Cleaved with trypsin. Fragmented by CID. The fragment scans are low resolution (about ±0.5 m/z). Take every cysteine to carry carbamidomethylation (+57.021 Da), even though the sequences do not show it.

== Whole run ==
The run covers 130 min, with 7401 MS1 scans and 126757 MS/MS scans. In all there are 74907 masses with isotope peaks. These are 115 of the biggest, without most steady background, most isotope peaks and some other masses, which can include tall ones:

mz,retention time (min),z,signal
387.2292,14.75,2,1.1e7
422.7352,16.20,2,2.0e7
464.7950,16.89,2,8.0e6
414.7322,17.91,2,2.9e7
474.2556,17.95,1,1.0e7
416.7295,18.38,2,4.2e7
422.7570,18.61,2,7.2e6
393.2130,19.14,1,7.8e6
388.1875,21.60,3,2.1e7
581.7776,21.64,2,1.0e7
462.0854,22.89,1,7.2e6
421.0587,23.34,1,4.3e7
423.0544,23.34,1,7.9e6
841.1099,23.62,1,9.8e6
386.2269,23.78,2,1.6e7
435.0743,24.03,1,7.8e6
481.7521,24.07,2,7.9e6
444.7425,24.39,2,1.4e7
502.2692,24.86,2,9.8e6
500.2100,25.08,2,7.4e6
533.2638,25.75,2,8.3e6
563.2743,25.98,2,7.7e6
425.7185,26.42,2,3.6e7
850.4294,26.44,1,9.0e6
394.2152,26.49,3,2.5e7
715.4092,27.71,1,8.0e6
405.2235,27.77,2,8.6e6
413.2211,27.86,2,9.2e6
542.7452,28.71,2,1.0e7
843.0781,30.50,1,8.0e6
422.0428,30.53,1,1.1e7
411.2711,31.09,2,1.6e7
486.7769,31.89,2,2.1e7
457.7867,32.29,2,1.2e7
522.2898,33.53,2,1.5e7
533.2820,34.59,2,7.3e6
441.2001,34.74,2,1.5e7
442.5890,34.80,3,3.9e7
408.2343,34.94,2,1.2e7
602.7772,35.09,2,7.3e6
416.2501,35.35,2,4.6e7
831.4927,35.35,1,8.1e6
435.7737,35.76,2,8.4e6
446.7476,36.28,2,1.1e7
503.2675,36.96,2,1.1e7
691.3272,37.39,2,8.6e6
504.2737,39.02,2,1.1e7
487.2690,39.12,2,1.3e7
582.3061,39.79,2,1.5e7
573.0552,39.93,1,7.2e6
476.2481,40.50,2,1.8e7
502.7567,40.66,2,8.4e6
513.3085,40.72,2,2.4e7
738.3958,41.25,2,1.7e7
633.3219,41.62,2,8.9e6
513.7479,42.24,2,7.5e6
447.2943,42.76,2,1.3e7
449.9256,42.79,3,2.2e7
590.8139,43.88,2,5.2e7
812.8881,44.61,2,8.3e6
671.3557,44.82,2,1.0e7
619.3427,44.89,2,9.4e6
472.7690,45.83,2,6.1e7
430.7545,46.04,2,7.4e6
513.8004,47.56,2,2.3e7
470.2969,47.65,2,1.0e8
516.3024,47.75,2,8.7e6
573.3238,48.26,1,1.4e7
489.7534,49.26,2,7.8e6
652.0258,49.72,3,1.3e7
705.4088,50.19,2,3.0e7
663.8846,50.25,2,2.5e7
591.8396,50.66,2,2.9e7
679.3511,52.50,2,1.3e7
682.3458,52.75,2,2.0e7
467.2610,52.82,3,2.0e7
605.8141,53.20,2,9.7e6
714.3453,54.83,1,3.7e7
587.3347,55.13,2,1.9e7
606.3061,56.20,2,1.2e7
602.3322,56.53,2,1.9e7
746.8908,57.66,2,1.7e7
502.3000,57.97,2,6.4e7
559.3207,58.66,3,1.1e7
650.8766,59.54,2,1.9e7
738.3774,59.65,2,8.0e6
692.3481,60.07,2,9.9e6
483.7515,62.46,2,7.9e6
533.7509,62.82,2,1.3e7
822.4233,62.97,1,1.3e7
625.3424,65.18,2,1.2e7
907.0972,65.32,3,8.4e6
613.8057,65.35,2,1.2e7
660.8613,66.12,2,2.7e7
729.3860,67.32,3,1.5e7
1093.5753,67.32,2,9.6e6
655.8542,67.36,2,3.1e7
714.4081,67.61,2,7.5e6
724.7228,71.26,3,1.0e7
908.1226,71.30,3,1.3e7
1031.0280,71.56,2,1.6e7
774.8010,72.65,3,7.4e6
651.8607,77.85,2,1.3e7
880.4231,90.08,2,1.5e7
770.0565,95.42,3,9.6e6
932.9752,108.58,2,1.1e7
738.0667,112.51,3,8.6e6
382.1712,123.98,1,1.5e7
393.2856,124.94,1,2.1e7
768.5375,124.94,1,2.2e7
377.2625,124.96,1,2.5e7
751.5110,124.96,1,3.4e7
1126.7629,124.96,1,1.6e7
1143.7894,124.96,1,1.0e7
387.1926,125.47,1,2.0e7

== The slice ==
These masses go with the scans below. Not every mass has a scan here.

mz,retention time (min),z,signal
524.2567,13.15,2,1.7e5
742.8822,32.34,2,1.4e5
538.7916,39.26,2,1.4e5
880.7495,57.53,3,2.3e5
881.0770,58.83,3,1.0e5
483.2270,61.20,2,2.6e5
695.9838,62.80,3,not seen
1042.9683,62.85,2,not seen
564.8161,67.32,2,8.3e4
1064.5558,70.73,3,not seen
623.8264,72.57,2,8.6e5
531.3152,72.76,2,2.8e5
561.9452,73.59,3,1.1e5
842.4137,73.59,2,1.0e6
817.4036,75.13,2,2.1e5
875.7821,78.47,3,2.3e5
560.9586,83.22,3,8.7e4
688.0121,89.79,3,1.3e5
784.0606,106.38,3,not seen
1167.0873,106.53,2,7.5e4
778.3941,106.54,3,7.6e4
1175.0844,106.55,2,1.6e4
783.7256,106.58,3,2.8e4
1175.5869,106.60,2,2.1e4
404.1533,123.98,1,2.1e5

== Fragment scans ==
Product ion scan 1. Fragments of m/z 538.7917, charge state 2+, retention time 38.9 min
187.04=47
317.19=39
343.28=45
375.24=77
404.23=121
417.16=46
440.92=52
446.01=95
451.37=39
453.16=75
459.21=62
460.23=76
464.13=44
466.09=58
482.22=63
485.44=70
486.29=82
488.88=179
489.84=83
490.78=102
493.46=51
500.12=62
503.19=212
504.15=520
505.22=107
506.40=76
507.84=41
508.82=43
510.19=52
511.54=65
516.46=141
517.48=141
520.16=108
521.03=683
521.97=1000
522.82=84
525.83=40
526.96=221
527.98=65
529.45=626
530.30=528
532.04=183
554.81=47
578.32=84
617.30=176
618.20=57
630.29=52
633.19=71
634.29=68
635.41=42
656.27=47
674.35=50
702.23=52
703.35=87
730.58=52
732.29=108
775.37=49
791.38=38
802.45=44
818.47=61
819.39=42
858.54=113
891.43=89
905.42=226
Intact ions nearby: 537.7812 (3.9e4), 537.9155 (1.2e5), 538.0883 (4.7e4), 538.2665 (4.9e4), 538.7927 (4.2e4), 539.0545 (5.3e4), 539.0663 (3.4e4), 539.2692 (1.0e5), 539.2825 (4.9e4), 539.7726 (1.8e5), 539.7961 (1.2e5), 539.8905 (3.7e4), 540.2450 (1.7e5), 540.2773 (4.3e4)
Sequences that fit:
1. AM[+15.9949]QLIESIR | 85%
Peak labels: 375.24 is y3; 460.23 is b4; 486.29 is y4-18; 503.19 is y8^2; 504.15 is y4; 505.22 is y4 isotope; 529.45 is prec-18^2; 617.30 is y5; 618.20 is y5 isotope; 674.35 is a6; 702.23 is b6; 858.54 is y7

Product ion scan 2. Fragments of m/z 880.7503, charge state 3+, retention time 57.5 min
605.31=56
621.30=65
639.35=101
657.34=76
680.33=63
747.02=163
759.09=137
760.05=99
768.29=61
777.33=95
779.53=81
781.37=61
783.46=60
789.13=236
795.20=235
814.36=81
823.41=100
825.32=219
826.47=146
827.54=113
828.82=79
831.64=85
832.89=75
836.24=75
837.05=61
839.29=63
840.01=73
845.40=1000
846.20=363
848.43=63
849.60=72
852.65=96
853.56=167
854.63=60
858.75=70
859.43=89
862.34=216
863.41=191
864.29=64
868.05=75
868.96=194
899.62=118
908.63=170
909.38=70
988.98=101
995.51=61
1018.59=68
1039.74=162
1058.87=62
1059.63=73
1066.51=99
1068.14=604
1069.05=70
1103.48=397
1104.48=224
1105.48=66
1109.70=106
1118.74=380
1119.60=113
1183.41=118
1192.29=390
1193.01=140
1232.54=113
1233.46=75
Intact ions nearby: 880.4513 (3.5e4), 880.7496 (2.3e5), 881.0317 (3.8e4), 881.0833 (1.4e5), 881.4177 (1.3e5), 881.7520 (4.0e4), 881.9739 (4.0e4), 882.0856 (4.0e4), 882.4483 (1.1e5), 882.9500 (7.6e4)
Sequences that fit:
1. SGIFTGTCGTALDHGVAAVGYGTENGK | 90%
Peak labels: 605.31 is y6; 680.33 is y14^2; 768.29 is y7; 795.20 is y24^3; 814.36 is b17-18^2; 823.41 is b17^2; 825.32 is y8; 826.47 is y8 isotope; 899.62 is b19-18^2; 908.63 is b19^2; 988.98 is y20^2; 995.51 is y10; 1018.59 is b21^2; 1039.74 is y21^2; 1066.51 is y11; 1068.14 is y22^2; 1118.74 is y23^2; 1192.29 is y24^2

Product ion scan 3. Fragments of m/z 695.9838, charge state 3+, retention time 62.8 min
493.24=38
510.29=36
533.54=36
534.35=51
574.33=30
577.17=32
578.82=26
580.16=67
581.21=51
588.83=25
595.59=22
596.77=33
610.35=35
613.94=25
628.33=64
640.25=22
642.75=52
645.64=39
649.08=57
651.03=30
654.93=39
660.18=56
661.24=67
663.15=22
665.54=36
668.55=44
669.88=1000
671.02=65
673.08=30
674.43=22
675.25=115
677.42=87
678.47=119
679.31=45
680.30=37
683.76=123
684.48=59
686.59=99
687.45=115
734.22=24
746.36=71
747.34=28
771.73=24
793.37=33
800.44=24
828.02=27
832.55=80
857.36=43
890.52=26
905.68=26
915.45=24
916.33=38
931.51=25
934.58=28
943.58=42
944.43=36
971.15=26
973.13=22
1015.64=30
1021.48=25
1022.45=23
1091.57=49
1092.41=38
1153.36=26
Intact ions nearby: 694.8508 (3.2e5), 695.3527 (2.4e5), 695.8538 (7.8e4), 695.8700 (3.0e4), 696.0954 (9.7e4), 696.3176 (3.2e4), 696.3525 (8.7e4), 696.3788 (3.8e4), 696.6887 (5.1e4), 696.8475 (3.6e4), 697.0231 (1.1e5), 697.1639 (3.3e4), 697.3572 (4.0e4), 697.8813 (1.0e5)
Sequences that fit:
1. AQTSTEQFEMWGDGLQTR as its M+1 isotope | 45%
Peak labels: 574.33 is y5; 669.88 is y11^2 or b11^2

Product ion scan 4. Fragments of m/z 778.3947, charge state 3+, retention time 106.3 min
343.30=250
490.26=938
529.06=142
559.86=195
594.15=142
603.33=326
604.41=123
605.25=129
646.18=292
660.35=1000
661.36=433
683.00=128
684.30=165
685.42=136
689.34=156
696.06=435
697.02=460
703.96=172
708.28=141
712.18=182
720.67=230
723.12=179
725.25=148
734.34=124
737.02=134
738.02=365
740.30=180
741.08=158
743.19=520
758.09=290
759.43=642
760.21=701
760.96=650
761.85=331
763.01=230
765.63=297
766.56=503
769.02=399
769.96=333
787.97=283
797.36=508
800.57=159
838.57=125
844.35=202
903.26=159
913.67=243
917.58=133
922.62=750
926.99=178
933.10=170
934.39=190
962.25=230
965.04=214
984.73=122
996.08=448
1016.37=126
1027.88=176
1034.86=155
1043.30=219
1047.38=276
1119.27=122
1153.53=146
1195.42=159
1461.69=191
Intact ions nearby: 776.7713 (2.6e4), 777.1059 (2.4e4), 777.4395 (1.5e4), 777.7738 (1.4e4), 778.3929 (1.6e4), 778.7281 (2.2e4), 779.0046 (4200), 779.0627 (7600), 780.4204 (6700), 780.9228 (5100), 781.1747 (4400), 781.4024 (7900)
Sequences that fit:
1. GVDLDALLDMSSEDLVGLFPAR | 90%
Peak labels: 343.30 is y3; 490.26 is y4; 603.33 is y5; 604.41 is y5 isotope; 646.18 is y12^2; 660.35 is y6; 661.36 is y6 isotope; 684.30 is b7; 759.43 is y7; 769.02 is y14^2; 787.97 is b15^2; 797.36 is b8; 913.67 is b18-18^2; 917.58 is y17^2; 922.62 is b18^2; 996.08 is b19^2; 1461.69 is b14

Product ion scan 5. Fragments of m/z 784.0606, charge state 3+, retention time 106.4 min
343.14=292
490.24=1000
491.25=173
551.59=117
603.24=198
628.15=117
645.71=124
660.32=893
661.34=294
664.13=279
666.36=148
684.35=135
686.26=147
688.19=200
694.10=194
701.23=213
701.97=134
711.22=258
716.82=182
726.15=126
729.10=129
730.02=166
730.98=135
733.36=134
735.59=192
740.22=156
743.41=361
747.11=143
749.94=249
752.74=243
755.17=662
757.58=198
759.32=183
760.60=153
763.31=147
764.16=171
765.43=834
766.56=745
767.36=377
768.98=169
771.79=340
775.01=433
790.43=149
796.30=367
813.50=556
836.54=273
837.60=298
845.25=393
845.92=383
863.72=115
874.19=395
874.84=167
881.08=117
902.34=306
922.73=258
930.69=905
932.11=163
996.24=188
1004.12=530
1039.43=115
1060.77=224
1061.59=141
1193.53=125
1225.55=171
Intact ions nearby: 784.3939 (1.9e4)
Sequences that fit:
1. GVDLDALLDM[+15.9949]SSEDLVGLFPAR as its M+1 isotope | 90%
Peak labels: 343.14 is y3; 490.24 is y4; 491.25 is y4 isotope; 603.24 is y5; 645.71 is y12^2; 660.32 is y6; 661.34 is y6 isotope; 666.36 is b7-18; 684.35 is b7; 759.32 is y7; 796.30 is b15^2; 836.54 is b16-18^2; 845.25 is b16^2; 874.19 is b17^2; 930.69 is b18^2; 1004.12 is b19^2; 1039.43 is y19^2

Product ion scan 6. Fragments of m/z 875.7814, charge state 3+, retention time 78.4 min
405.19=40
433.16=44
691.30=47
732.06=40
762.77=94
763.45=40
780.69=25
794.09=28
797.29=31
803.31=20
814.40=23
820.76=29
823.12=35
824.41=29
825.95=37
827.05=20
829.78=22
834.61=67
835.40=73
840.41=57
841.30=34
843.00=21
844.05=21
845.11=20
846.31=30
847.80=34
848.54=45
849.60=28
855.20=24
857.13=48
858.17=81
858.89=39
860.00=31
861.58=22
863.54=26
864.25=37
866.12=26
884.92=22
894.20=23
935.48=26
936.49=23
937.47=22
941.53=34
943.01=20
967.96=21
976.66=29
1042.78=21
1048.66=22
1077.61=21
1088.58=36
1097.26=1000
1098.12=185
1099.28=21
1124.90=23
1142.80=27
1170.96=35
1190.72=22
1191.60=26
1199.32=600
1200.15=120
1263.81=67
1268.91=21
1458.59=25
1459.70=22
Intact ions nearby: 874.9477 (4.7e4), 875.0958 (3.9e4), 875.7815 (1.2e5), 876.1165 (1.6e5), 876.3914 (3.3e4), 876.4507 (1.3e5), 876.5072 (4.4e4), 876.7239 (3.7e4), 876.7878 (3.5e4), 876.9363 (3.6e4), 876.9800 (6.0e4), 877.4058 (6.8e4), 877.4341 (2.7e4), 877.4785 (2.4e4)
Sequences that fit:
1. VEGFPTILVFGADKESPFPYQGAR | 99%
Peak labels: 433.16 is b4; 691.30 is y6; 835.40 is y15^2; 884.92 is y16^2; 935.48 is y8; 941.53 is y17^2; 967.96 is b18^2; 1048.66 is y19^2; 1097.26 is y20^2; 1199.32 is y22^2; 1263.81 is y23^2

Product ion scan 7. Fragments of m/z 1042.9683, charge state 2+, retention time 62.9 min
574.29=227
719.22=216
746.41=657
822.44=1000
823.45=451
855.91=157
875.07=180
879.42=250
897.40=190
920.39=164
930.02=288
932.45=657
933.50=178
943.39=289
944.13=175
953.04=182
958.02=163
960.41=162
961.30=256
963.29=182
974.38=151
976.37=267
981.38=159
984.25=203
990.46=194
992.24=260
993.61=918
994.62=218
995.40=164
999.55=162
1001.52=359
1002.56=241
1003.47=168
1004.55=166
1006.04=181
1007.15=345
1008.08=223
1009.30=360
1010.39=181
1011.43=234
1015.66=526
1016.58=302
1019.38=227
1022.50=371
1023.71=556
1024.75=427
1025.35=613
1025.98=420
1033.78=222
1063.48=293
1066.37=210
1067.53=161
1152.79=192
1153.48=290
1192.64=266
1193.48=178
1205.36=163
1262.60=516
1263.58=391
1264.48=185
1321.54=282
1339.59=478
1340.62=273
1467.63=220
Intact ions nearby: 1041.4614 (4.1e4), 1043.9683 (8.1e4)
Sequences that fit:
1. AQTSTEQFEMWGDGLQTR | 99%
Peak labels: 574.29 is y5; 746.41 is y7; 932.45 is y8; 933.50 is y8 isotope; 943.39 is y16^2; 1022.50 is b9; 1063.48 is y9; 1153.48 is b10; 1192.64 is y10; 1193.48 is y10 isotope; 1321.54 is b11-18; 1339.59 is y11; 1340.62 is y11 isotope; 1467.63 is y12

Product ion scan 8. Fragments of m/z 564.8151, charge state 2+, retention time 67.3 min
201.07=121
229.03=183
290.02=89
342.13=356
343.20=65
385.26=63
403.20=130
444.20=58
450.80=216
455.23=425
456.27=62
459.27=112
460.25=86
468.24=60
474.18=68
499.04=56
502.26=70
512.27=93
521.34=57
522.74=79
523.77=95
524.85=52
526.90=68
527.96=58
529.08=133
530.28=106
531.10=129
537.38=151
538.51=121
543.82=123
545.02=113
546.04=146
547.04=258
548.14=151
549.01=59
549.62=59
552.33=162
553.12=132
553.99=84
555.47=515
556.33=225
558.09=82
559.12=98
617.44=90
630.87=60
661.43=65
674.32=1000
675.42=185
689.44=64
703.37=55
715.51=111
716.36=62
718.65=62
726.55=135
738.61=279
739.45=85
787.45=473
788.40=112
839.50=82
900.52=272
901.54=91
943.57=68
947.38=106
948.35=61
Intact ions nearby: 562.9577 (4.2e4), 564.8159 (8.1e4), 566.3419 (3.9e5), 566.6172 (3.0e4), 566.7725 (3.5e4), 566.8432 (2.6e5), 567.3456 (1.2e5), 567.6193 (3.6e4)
Sequences that fit:
1. DILLGDVIDR | 99%
Peak labels: 201.07 is a2; 229.03 is b2; 290.02 is y2; 342.13 is b3; 403.20 is y3; 450.80 is y8^2; 455.23 is b4; 456.27 is b4 isotope; 502.26 is y4; 512.27 is b5; 555.47 is prec-18^2; 617.44 is y5; 674.32 is y6; 675.42 is y6 isotope; 787.45 is y7; 788.40 is y7 isotope; 839.50 is b8; 900.52 is y8; 901.54 is y8 isotope

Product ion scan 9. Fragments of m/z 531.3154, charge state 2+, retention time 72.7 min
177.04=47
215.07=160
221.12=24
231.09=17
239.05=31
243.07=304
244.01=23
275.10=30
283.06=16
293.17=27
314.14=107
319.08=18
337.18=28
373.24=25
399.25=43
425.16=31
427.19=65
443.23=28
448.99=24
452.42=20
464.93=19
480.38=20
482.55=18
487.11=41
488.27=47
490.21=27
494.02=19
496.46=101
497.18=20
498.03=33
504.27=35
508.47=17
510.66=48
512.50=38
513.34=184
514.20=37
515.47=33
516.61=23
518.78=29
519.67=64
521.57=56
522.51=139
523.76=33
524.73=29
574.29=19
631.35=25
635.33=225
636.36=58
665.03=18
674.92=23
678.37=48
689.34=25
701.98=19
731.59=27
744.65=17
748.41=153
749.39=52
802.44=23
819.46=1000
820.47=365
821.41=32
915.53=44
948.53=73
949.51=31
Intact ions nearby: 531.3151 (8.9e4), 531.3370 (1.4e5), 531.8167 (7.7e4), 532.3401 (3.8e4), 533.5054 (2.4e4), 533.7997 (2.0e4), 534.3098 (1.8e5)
Sequences that fit:
1. IEALFDLIK | 99%
Peak labels: 215.07 is a2; 243.07 is b2; 314.14 is b3; 373.24 is y3; 399.25 is a4; 427.19 is b4; 488.27 is y4; 522.51 is prec-18^2; 574.29 is b5; 635.33 is y5; 636.36 is y5 isotope; 689.34 is b6; 748.41 is y6; 749.39 is y6 isotope; 819.46 is y7; 820.47 is y7 isotope; 915.53 is b8; 948.53 is y8; 949.51 is y8 isotope

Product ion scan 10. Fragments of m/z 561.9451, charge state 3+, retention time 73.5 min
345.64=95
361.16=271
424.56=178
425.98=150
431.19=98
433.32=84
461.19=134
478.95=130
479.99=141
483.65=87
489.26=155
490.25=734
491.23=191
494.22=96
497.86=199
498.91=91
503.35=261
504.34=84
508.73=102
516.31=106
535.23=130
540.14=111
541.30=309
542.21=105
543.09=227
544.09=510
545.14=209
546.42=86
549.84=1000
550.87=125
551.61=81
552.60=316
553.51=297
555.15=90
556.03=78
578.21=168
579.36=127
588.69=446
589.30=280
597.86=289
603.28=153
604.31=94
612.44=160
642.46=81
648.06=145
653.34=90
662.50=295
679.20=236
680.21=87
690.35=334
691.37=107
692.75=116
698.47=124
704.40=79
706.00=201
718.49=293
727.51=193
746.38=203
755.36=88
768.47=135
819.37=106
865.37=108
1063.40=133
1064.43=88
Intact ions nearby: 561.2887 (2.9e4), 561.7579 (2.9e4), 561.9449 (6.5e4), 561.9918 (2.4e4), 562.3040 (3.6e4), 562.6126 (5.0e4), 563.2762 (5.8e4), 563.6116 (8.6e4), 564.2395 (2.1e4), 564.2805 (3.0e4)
Sequences that fit:
1. TESFLTWESLESVR | 99%
Peak labels: 361.16 is y3; 433.32 is b7^2; 490.25 is y4; 491.23 is y4 isotope; 497.86 is b8^2; 503.35 is y8^2; 541.30 is b9^2; 578.21 is b5; 588.69 is b10-18^2; 597.86 is b10^2; 603.28 is y5; 662.50 is b11^2; 679.20 is b6; 680.21 is b6 isotope; 690.35 is y6; 691.37 is y6 isotope; 706.00 is b12^2; 727.51 is y12^2; 755.36 is b13^2; 819.37 is y7; 865.37 is b7; 1063.40 is b9-18; 1064.43 is b9-18 isotope

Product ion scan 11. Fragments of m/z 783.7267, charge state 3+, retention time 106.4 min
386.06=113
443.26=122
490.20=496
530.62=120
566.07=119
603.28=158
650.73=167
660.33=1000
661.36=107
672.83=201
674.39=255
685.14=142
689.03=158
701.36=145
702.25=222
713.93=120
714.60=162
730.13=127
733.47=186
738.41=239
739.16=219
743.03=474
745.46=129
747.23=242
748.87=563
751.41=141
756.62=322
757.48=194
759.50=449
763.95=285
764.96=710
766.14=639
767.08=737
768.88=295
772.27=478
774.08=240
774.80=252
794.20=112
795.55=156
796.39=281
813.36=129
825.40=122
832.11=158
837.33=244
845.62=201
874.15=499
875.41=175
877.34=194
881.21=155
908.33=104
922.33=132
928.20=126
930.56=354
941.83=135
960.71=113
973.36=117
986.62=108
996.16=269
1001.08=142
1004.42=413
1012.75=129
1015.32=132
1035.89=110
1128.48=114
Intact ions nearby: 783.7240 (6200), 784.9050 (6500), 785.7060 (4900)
Compared with scan 4, this peptide measures about 16.00 Da heavier. Shared peaks include that scan's y4, y5, y6 and y7. Shifted by that mass, divided by the ion's charge: scan 4's b18^2 to 930.56, b19^2 to 1004.42.
Sequences that fit:
1. GVDLDALLDM[+15.9949]SSEDLVGLFPAR | 60%
Peak labels: 490.20 is y4; 603.28 is y5; 660.33 is y6; 661.36 is y6 isotope; 759.50 is y7; 845.62 is b16^2; 874.15 is b17^2; 930.56 is b18^2; 1004.42 is b19^2

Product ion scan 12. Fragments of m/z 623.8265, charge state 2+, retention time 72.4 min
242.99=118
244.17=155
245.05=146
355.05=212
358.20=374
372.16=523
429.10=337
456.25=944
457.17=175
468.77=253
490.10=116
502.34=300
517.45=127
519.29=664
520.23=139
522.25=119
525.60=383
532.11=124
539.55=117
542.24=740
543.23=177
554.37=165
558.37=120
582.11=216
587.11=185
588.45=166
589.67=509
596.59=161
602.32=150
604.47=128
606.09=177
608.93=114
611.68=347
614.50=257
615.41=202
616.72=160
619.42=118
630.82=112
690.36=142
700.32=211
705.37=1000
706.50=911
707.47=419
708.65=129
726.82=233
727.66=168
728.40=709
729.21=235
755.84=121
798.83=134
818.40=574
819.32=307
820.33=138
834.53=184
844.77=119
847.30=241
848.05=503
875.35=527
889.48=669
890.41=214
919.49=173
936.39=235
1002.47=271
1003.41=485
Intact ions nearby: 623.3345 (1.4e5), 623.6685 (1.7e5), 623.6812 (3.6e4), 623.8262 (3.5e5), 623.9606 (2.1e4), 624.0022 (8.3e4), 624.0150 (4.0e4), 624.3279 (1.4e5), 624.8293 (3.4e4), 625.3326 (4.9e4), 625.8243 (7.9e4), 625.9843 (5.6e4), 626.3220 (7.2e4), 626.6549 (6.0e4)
Sequences that fit:
1. DEIALWFQPK | 99%
Peak labels: 244.17 is y2; 245.05 is b2; 358.20 is b3; 372.16 is y3; 429.10 is b4; 519.29 is y4; 520.23 is y4 isotope; 542.24 is b5; 543.23 is b5 isotope; 700.32 is a6; 705.37 is y5; 728.40 is b6; 729.21 is b6 isotope; 818.40 is y6; 819.32 is y6 isotope; 875.35 is b7; 889.48 is y7; 890.41 is y7 isotope; 1002.47 is y8; 1003.41 is b8

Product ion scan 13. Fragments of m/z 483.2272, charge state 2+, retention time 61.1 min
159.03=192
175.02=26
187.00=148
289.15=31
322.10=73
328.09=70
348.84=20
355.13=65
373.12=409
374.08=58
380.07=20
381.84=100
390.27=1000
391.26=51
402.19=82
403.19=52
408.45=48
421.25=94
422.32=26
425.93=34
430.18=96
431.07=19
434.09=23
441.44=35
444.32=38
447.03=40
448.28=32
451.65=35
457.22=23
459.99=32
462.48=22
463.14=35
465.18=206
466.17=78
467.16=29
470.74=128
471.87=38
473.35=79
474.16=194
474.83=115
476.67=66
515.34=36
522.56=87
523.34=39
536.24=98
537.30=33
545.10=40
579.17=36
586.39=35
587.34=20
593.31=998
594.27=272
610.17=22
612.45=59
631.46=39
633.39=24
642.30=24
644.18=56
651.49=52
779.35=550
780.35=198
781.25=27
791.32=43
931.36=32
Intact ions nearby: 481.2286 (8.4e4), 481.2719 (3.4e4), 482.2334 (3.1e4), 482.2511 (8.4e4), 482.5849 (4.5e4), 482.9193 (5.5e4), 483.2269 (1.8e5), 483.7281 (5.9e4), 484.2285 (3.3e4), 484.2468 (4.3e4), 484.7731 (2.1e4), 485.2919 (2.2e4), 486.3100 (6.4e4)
Sequences that fit:
1. DAWGDVFR | 99%
Peak labels: 175.02 is y1; 187.00 is b2; 322.10 is y2; 355.13 is b3-18; 373.12 is b3; 374.08 is b3 isotope; 390.27 is y6^2; 402.19 is a4; 421.25 is y3; 422.32 is y3 isotope; 430.18 is b4; 431.07 is b4 isotope; 474.16 is prec-18^2; 536.24 is y4; 537.30 is y4 isotope; 545.10 is b5; 593.31 is y5; 594.27 is y5 isotope; 644.18 is b6; 779.35 is y6; 780.35 is y6 isotope; 791.32 is b7

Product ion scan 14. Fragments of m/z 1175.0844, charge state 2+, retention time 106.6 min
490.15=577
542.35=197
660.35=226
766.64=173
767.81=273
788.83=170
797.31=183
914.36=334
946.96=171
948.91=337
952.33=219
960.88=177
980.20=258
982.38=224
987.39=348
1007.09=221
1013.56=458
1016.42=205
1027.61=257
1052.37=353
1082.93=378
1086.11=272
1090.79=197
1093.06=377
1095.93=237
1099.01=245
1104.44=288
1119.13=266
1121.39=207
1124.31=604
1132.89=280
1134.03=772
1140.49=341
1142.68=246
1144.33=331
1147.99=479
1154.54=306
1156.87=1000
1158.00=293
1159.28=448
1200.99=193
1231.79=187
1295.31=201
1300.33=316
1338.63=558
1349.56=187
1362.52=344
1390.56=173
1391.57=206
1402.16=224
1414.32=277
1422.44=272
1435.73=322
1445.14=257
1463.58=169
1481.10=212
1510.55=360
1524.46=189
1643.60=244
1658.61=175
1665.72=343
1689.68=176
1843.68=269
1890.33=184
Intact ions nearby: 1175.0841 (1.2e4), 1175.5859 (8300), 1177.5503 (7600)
Compared with scan 4, this peptide measures about 15.99 Da heavier. Shared peaks include scan 4's b8, y4 and y6.
Sequences that fit:
1. GVDLDALLDM[+15.9949]SSEDLVGLFPAR | 60%
Peak labels: 490.15 is y4; 660.35 is y6; 797.31 is b8; 987.39 is y9; 1362.52 is b13; 1665.72 is y15; 1689.68 is b16

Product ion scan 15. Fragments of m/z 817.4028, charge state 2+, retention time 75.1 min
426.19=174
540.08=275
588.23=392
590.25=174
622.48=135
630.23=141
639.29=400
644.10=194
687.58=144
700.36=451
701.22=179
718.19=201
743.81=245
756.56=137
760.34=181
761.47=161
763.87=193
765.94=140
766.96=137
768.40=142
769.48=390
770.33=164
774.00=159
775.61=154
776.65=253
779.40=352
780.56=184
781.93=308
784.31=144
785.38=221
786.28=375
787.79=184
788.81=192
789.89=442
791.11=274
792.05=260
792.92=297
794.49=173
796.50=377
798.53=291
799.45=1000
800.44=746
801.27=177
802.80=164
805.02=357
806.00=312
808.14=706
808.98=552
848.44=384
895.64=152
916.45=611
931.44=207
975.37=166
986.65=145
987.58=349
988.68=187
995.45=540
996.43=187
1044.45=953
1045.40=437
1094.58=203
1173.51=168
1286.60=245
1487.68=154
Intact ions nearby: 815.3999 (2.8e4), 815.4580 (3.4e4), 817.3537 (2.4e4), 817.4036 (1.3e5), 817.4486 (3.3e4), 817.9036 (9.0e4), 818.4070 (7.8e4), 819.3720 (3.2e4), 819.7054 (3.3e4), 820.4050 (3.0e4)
Sequences that fit:
1. FSLNQGAFFEQFAK | 99%
Peak labels: 590.25 is b5; 622.48 is y5; 630.23 is b6-17; 644.10 is y11^2; 700.36 is y12^2 or b7-18; 718.19 is b7; 743.81 is y13^2; 769.48 is y6; 770.33 is y6 isotope; 808.14 is prec-18^2; 916.45 is y7; 987.58 is y8; 988.68 is y8 isotope; 1044.45 is y9; 1045.40 is y9 isotope; 1286.60 is y11; 1487.68 is b13

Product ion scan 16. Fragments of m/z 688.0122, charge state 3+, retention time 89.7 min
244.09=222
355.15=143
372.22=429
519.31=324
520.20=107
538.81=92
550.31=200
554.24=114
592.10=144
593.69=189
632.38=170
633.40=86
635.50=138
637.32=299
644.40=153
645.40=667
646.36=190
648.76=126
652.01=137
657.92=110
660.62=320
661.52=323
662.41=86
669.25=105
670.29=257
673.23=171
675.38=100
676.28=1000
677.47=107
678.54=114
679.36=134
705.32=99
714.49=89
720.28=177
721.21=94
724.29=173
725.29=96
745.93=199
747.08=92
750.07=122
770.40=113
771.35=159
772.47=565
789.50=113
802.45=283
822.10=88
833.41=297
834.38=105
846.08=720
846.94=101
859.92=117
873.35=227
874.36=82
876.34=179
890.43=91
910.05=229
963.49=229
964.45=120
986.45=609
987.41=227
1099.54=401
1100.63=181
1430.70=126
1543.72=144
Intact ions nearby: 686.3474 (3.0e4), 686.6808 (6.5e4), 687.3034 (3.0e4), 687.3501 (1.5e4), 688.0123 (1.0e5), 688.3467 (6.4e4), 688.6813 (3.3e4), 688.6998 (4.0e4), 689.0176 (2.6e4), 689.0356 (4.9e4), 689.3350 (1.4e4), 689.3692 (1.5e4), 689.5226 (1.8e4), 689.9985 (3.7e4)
Sequences that fit:
1. VTDEDIEALLSDEIFQPK | 99%
Peak labels: 244.09 is y2; 355.15 is y3-17; 372.22 is y3; 519.31 is y4; 520.20 is y4 isotope; 538.81 is y9^2; 550.31 is b10^2; 593.69 is b11^2; 632.38 is y5; 633.40 is y5 isotope; 673.23 is b6; 772.47 is b14^2; 802.45 is b7; 846.08 is b15^2; 873.35 is b8; 874.36 is b8 isotope; 876.34 is y7; 910.05 is b16^2; 963.49 is y8; 964.45 is y8 isotope; 986.45 is b9; 987.41 is b9 isotope; 1099.54 is b10; 1100.63 is b10 isotope; 1430.70 is b13; 1543.72 is b14

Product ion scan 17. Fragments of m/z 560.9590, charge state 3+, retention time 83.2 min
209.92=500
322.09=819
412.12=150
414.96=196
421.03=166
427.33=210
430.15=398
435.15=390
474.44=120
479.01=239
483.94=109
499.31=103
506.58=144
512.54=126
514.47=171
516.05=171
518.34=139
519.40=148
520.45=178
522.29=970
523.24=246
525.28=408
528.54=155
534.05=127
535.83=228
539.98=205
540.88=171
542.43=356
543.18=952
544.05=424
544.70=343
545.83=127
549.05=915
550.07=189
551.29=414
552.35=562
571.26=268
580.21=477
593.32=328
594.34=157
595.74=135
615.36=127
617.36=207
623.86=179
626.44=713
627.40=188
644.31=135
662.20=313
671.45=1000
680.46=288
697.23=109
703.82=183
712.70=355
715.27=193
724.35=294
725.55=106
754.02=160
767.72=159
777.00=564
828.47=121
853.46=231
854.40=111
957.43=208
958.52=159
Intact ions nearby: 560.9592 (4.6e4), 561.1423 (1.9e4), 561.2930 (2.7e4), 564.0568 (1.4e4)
Sequences that fit:
1. GAETAITAIEMASLFR | 99%
Peak labels: 322.09 is y2; 412.12 is b5-18; 414.96 is b9^2; 427.33 is y7^2; 430.15 is b5; 435.15 is y3; 483.94 is y8^2; 519.40 is y9^2; 522.29 is y4; 523.24 is y4 isotope; 535.83 is b11-18^2; 543.18 is b6; 544.05 is b6 isotope; 544.70 is b11^2; 571.26 is b12-18^2; 580.21 is b12^2; 593.32 is y5; 594.34 is y5 isotope; 623.86 is b13^2; 626.44 is y11^2; 644.31 is b7; 662.20 is y12^2; 671.45 is b14-18^2; 680.46 is b14^2; 712.70 is y13^2; 715.27 is b8; 724.35 is y6; 754.02 is b15^2; 777.00 is y14^2; 828.47 is b9; 853.46 is y7; 854.40 is y7 isotope; 957.43 is b10; 958.52 is b10 isotope

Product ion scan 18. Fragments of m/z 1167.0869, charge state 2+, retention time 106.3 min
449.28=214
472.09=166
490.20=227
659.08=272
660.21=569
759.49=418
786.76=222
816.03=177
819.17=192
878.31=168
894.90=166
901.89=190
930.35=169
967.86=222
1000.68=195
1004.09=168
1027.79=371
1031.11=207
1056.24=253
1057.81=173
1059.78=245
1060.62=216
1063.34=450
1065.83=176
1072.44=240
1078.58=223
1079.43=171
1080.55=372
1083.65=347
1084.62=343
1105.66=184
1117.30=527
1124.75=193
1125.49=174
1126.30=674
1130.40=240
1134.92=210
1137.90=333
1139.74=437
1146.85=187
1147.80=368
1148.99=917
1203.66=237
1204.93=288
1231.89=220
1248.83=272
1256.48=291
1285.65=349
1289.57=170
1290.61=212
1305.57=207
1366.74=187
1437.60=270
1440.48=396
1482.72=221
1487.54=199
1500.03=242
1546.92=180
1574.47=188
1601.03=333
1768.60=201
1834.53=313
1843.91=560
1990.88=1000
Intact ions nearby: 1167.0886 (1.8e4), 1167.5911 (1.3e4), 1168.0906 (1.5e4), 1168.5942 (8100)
The same neutral mass as scan 4, at another charge and at about the same time. The peaks in common include that scan's y4, y6 and y7.
Sequences that fit:
1. GVDLDALLDMSSEDLVGLFPAR | 90%
Peak labels: 472.09 is a5 or y4-18; 490.20 is y4; 660.21 is y6; 759.49 is y7; 1130.40 is b11; 1203.66 is y11; 1290.61 is y12; 1574.47 is b15; 1843.91 is b18; 1990.88 is b19

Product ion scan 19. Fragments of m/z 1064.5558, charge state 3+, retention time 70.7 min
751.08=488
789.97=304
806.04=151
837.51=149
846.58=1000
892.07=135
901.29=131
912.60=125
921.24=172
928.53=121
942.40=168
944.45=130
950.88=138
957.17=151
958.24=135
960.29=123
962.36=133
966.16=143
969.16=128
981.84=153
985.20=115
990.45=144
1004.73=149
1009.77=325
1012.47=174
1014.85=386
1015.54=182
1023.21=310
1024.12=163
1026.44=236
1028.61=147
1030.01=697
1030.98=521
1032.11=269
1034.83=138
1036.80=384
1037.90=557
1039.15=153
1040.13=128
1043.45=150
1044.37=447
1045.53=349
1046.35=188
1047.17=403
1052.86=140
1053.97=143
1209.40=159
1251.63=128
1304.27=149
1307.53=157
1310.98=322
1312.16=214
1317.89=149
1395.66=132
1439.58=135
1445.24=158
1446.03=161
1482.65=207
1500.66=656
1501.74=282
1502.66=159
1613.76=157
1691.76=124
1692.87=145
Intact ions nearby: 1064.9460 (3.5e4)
Sequences that fit:
1. RLPVINPTTEASIGEIPAGTSEDVDAAVAAAR | 90%
Peak labels: 751.08 is y16^2; 789.97 is b15^2; 837.51 is b16-18^2; 846.58 is b16^2; 957.17 is y20^2; 1009.77 is b20^2; 1307.53 is y27^2; 1317.89 is b26^2; 1500.66 is y16; 1501.74 is y16 isotope; 1613.76 is y17; 1691.76 is b16; 1692.87 is b16 isotope

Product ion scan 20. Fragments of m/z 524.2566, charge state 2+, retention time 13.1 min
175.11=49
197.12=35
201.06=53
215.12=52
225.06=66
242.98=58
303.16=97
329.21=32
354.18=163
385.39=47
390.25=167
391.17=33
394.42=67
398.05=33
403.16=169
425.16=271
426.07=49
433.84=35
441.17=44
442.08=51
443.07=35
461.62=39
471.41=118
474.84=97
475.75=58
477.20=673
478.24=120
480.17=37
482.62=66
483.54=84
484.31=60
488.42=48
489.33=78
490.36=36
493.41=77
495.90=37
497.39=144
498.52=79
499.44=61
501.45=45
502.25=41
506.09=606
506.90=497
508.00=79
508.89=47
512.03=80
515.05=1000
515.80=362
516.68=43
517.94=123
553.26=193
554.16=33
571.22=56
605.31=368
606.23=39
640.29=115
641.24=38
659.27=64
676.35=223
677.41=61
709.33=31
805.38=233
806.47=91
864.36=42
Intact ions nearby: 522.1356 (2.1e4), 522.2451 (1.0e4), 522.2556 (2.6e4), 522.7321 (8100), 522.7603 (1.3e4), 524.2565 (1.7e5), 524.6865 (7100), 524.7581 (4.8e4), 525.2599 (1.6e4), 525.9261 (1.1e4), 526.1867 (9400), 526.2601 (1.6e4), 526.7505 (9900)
Sequences that fit:
1. EIEAQSSQR | 99%
Peak labels: 175.11 is y1; 215.12 is a2; 225.06 is b2-18; 303.16 is y2; 354.18 is b3-18; 390.25 is y3; 391.17 is y3 isotope; 403.16 is y7^2; 425.16 is b4-18; 426.07 is b4-18 isotope; 477.20 is y4; 478.24 is y4 isotope; 515.05 is prec-18^2; 553.26 is b5-18; 571.22 is b5; 605.31 is y5; 606.23 is y5 isotope; 640.29 is b6-18; 659.27 is y6-17; 676.35 is y6; 677.41 is y6 isotope; 805.38 is y7; 806.47 is y7 isotope

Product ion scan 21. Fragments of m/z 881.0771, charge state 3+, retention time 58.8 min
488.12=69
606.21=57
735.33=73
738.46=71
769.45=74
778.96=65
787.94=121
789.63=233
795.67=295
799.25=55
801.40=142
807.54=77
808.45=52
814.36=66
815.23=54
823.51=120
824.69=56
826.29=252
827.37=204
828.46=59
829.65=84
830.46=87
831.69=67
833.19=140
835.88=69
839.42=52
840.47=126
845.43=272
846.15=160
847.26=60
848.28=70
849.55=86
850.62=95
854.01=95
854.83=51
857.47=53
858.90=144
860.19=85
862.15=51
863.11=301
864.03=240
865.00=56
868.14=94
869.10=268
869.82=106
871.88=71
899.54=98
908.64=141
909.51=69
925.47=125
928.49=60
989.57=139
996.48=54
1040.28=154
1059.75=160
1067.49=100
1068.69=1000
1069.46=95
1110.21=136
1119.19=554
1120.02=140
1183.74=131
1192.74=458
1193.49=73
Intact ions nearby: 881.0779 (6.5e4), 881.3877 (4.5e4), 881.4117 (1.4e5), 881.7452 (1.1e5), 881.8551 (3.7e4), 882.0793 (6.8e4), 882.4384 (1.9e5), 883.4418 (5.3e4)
Compared with scan 2, the neutral mass is about 0.98 Da heavier. Shared peaks include that scan's b17^2, b19^2, y23^2 and y24^2.
Sequences that fit:
1. SGIFTGTCGTALDHGVAAVGYGTEN[+0.9840]GK | 90%
Peak labels: 606.21 is y6; 769.45 is y7; 787.94 is b16^2; 823.51 is b17^2; 826.29 is y8; 830.46 is y17^2; 833.19 is y25^3; 858.90 is b18^2; 899.54 is b19-18^2; 908.64 is b19^2; 925.47 is y9; 989.57 is y20^2; 996.48 is y10; 1040.28 is y21^2; 1067.49 is y11; 1068.69 is y22^2; 1119.19 is y23^2; 1192.74 is y24^2

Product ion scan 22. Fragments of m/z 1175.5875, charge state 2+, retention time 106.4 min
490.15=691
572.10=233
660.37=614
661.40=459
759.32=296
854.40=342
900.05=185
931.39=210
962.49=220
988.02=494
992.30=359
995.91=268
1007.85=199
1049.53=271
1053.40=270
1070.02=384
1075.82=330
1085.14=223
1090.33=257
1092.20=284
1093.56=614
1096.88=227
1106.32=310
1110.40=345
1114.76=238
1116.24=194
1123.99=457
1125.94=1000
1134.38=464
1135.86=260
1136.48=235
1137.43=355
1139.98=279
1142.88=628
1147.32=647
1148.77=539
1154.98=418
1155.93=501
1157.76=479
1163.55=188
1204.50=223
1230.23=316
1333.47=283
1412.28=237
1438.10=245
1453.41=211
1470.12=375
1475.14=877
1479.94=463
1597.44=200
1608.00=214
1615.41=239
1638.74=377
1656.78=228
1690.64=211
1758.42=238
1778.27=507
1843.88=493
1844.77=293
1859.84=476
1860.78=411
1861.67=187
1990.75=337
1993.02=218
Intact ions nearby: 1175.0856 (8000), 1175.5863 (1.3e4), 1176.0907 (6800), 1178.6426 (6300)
Sequences that fit:
1. GVDLDALLDM[+15.9949]SSEDLVGLFPAR as its M+1 isotope | 40%
Peak labels: 490.15 is y4; 660.37 is y6; 759.32 is y7; 854.40 is y8-18; 1096.88 is y20^2; 1859.84 is b18; 1860.78 is b18 isotope

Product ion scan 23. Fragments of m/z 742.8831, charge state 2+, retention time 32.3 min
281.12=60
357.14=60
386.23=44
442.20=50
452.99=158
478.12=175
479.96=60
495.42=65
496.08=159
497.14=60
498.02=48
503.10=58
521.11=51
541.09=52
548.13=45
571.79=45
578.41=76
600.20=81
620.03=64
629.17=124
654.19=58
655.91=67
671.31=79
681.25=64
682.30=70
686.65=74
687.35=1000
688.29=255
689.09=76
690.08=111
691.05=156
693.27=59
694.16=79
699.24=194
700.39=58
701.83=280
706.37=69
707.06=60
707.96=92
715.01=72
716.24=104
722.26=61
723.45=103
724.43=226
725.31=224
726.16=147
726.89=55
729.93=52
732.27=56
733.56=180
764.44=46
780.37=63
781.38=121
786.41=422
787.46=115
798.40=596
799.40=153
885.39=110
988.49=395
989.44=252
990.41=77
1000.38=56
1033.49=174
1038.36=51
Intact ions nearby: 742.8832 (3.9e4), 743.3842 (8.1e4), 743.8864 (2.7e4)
Sequences that fit:
1. VEQQDVVPSEQVK | 99%
Peak labels: 600.20 is b5; 671.31 is a6; 681.25 is b6-18; 682.30 is b6-17; 687.35 is y6; 688.29 is y6 isotope; 699.24 is b6; 700.39 is b6 isotope; 780.37 is b7-18; 781.38 is b7-17; 786.41 is y7; 787.46 is y7 isotope; 798.40 is b7; 799.40 is b7 isotope; 885.39 is y8

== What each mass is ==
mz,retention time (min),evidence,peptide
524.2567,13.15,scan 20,EIEAQSSQR
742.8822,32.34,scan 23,VEQQDVVPSEQVK
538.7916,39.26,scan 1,AM[+15.9949]QLIESIR
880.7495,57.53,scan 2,SGIFTGTCGTALDHGVAAVGYGTENGK
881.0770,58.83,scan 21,SGIFTGTCGTALDHGVAAVGYGTEN[+0.9840]GK
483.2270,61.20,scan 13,DAWGDVFR
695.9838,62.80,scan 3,AQTSTEQFEMWGDGLQTR as its M+1 isotope (only a guess)
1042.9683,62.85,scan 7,AQTSTEQFEMWGDGLQTR
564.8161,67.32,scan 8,DILLGDVIDR
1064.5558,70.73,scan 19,RLPVINPTTEASIGEIPAGTSEDVDAAVAAAR
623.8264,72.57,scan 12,DEIALWFQPK
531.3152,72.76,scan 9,IEALFDLIK
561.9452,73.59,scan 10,TESFLTWESLESVR
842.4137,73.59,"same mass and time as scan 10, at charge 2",TESFLTWESLESVR
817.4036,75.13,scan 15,FSLNQGAFFEQFAK
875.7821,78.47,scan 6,VEGFPTILVFGADKESPFPYQGAR
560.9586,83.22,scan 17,GAETAITAIEMASLFR
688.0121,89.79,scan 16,VTDEDIEALLSDEIFQPK
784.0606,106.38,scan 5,GVDLDALLDM[+15.9949]SSEDLVGLFPAR as its M+1 isotope
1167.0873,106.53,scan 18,GVDLDALLDMSSEDLVGLFPAR
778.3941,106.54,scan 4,GVDLDALLDMSSEDLVGLFPAR
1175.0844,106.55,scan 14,GVDLDALLDM[+15.9949]SSEDLVGLFPAR (uncertain)
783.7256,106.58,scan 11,GVDLDALLDM[+15.9949]SSEDLVGLFPAR (uncertain)
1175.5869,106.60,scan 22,GVDLDALLDM[+15.9949]SSEDLVGLFPAR as its M+1 isotope (only a guess)
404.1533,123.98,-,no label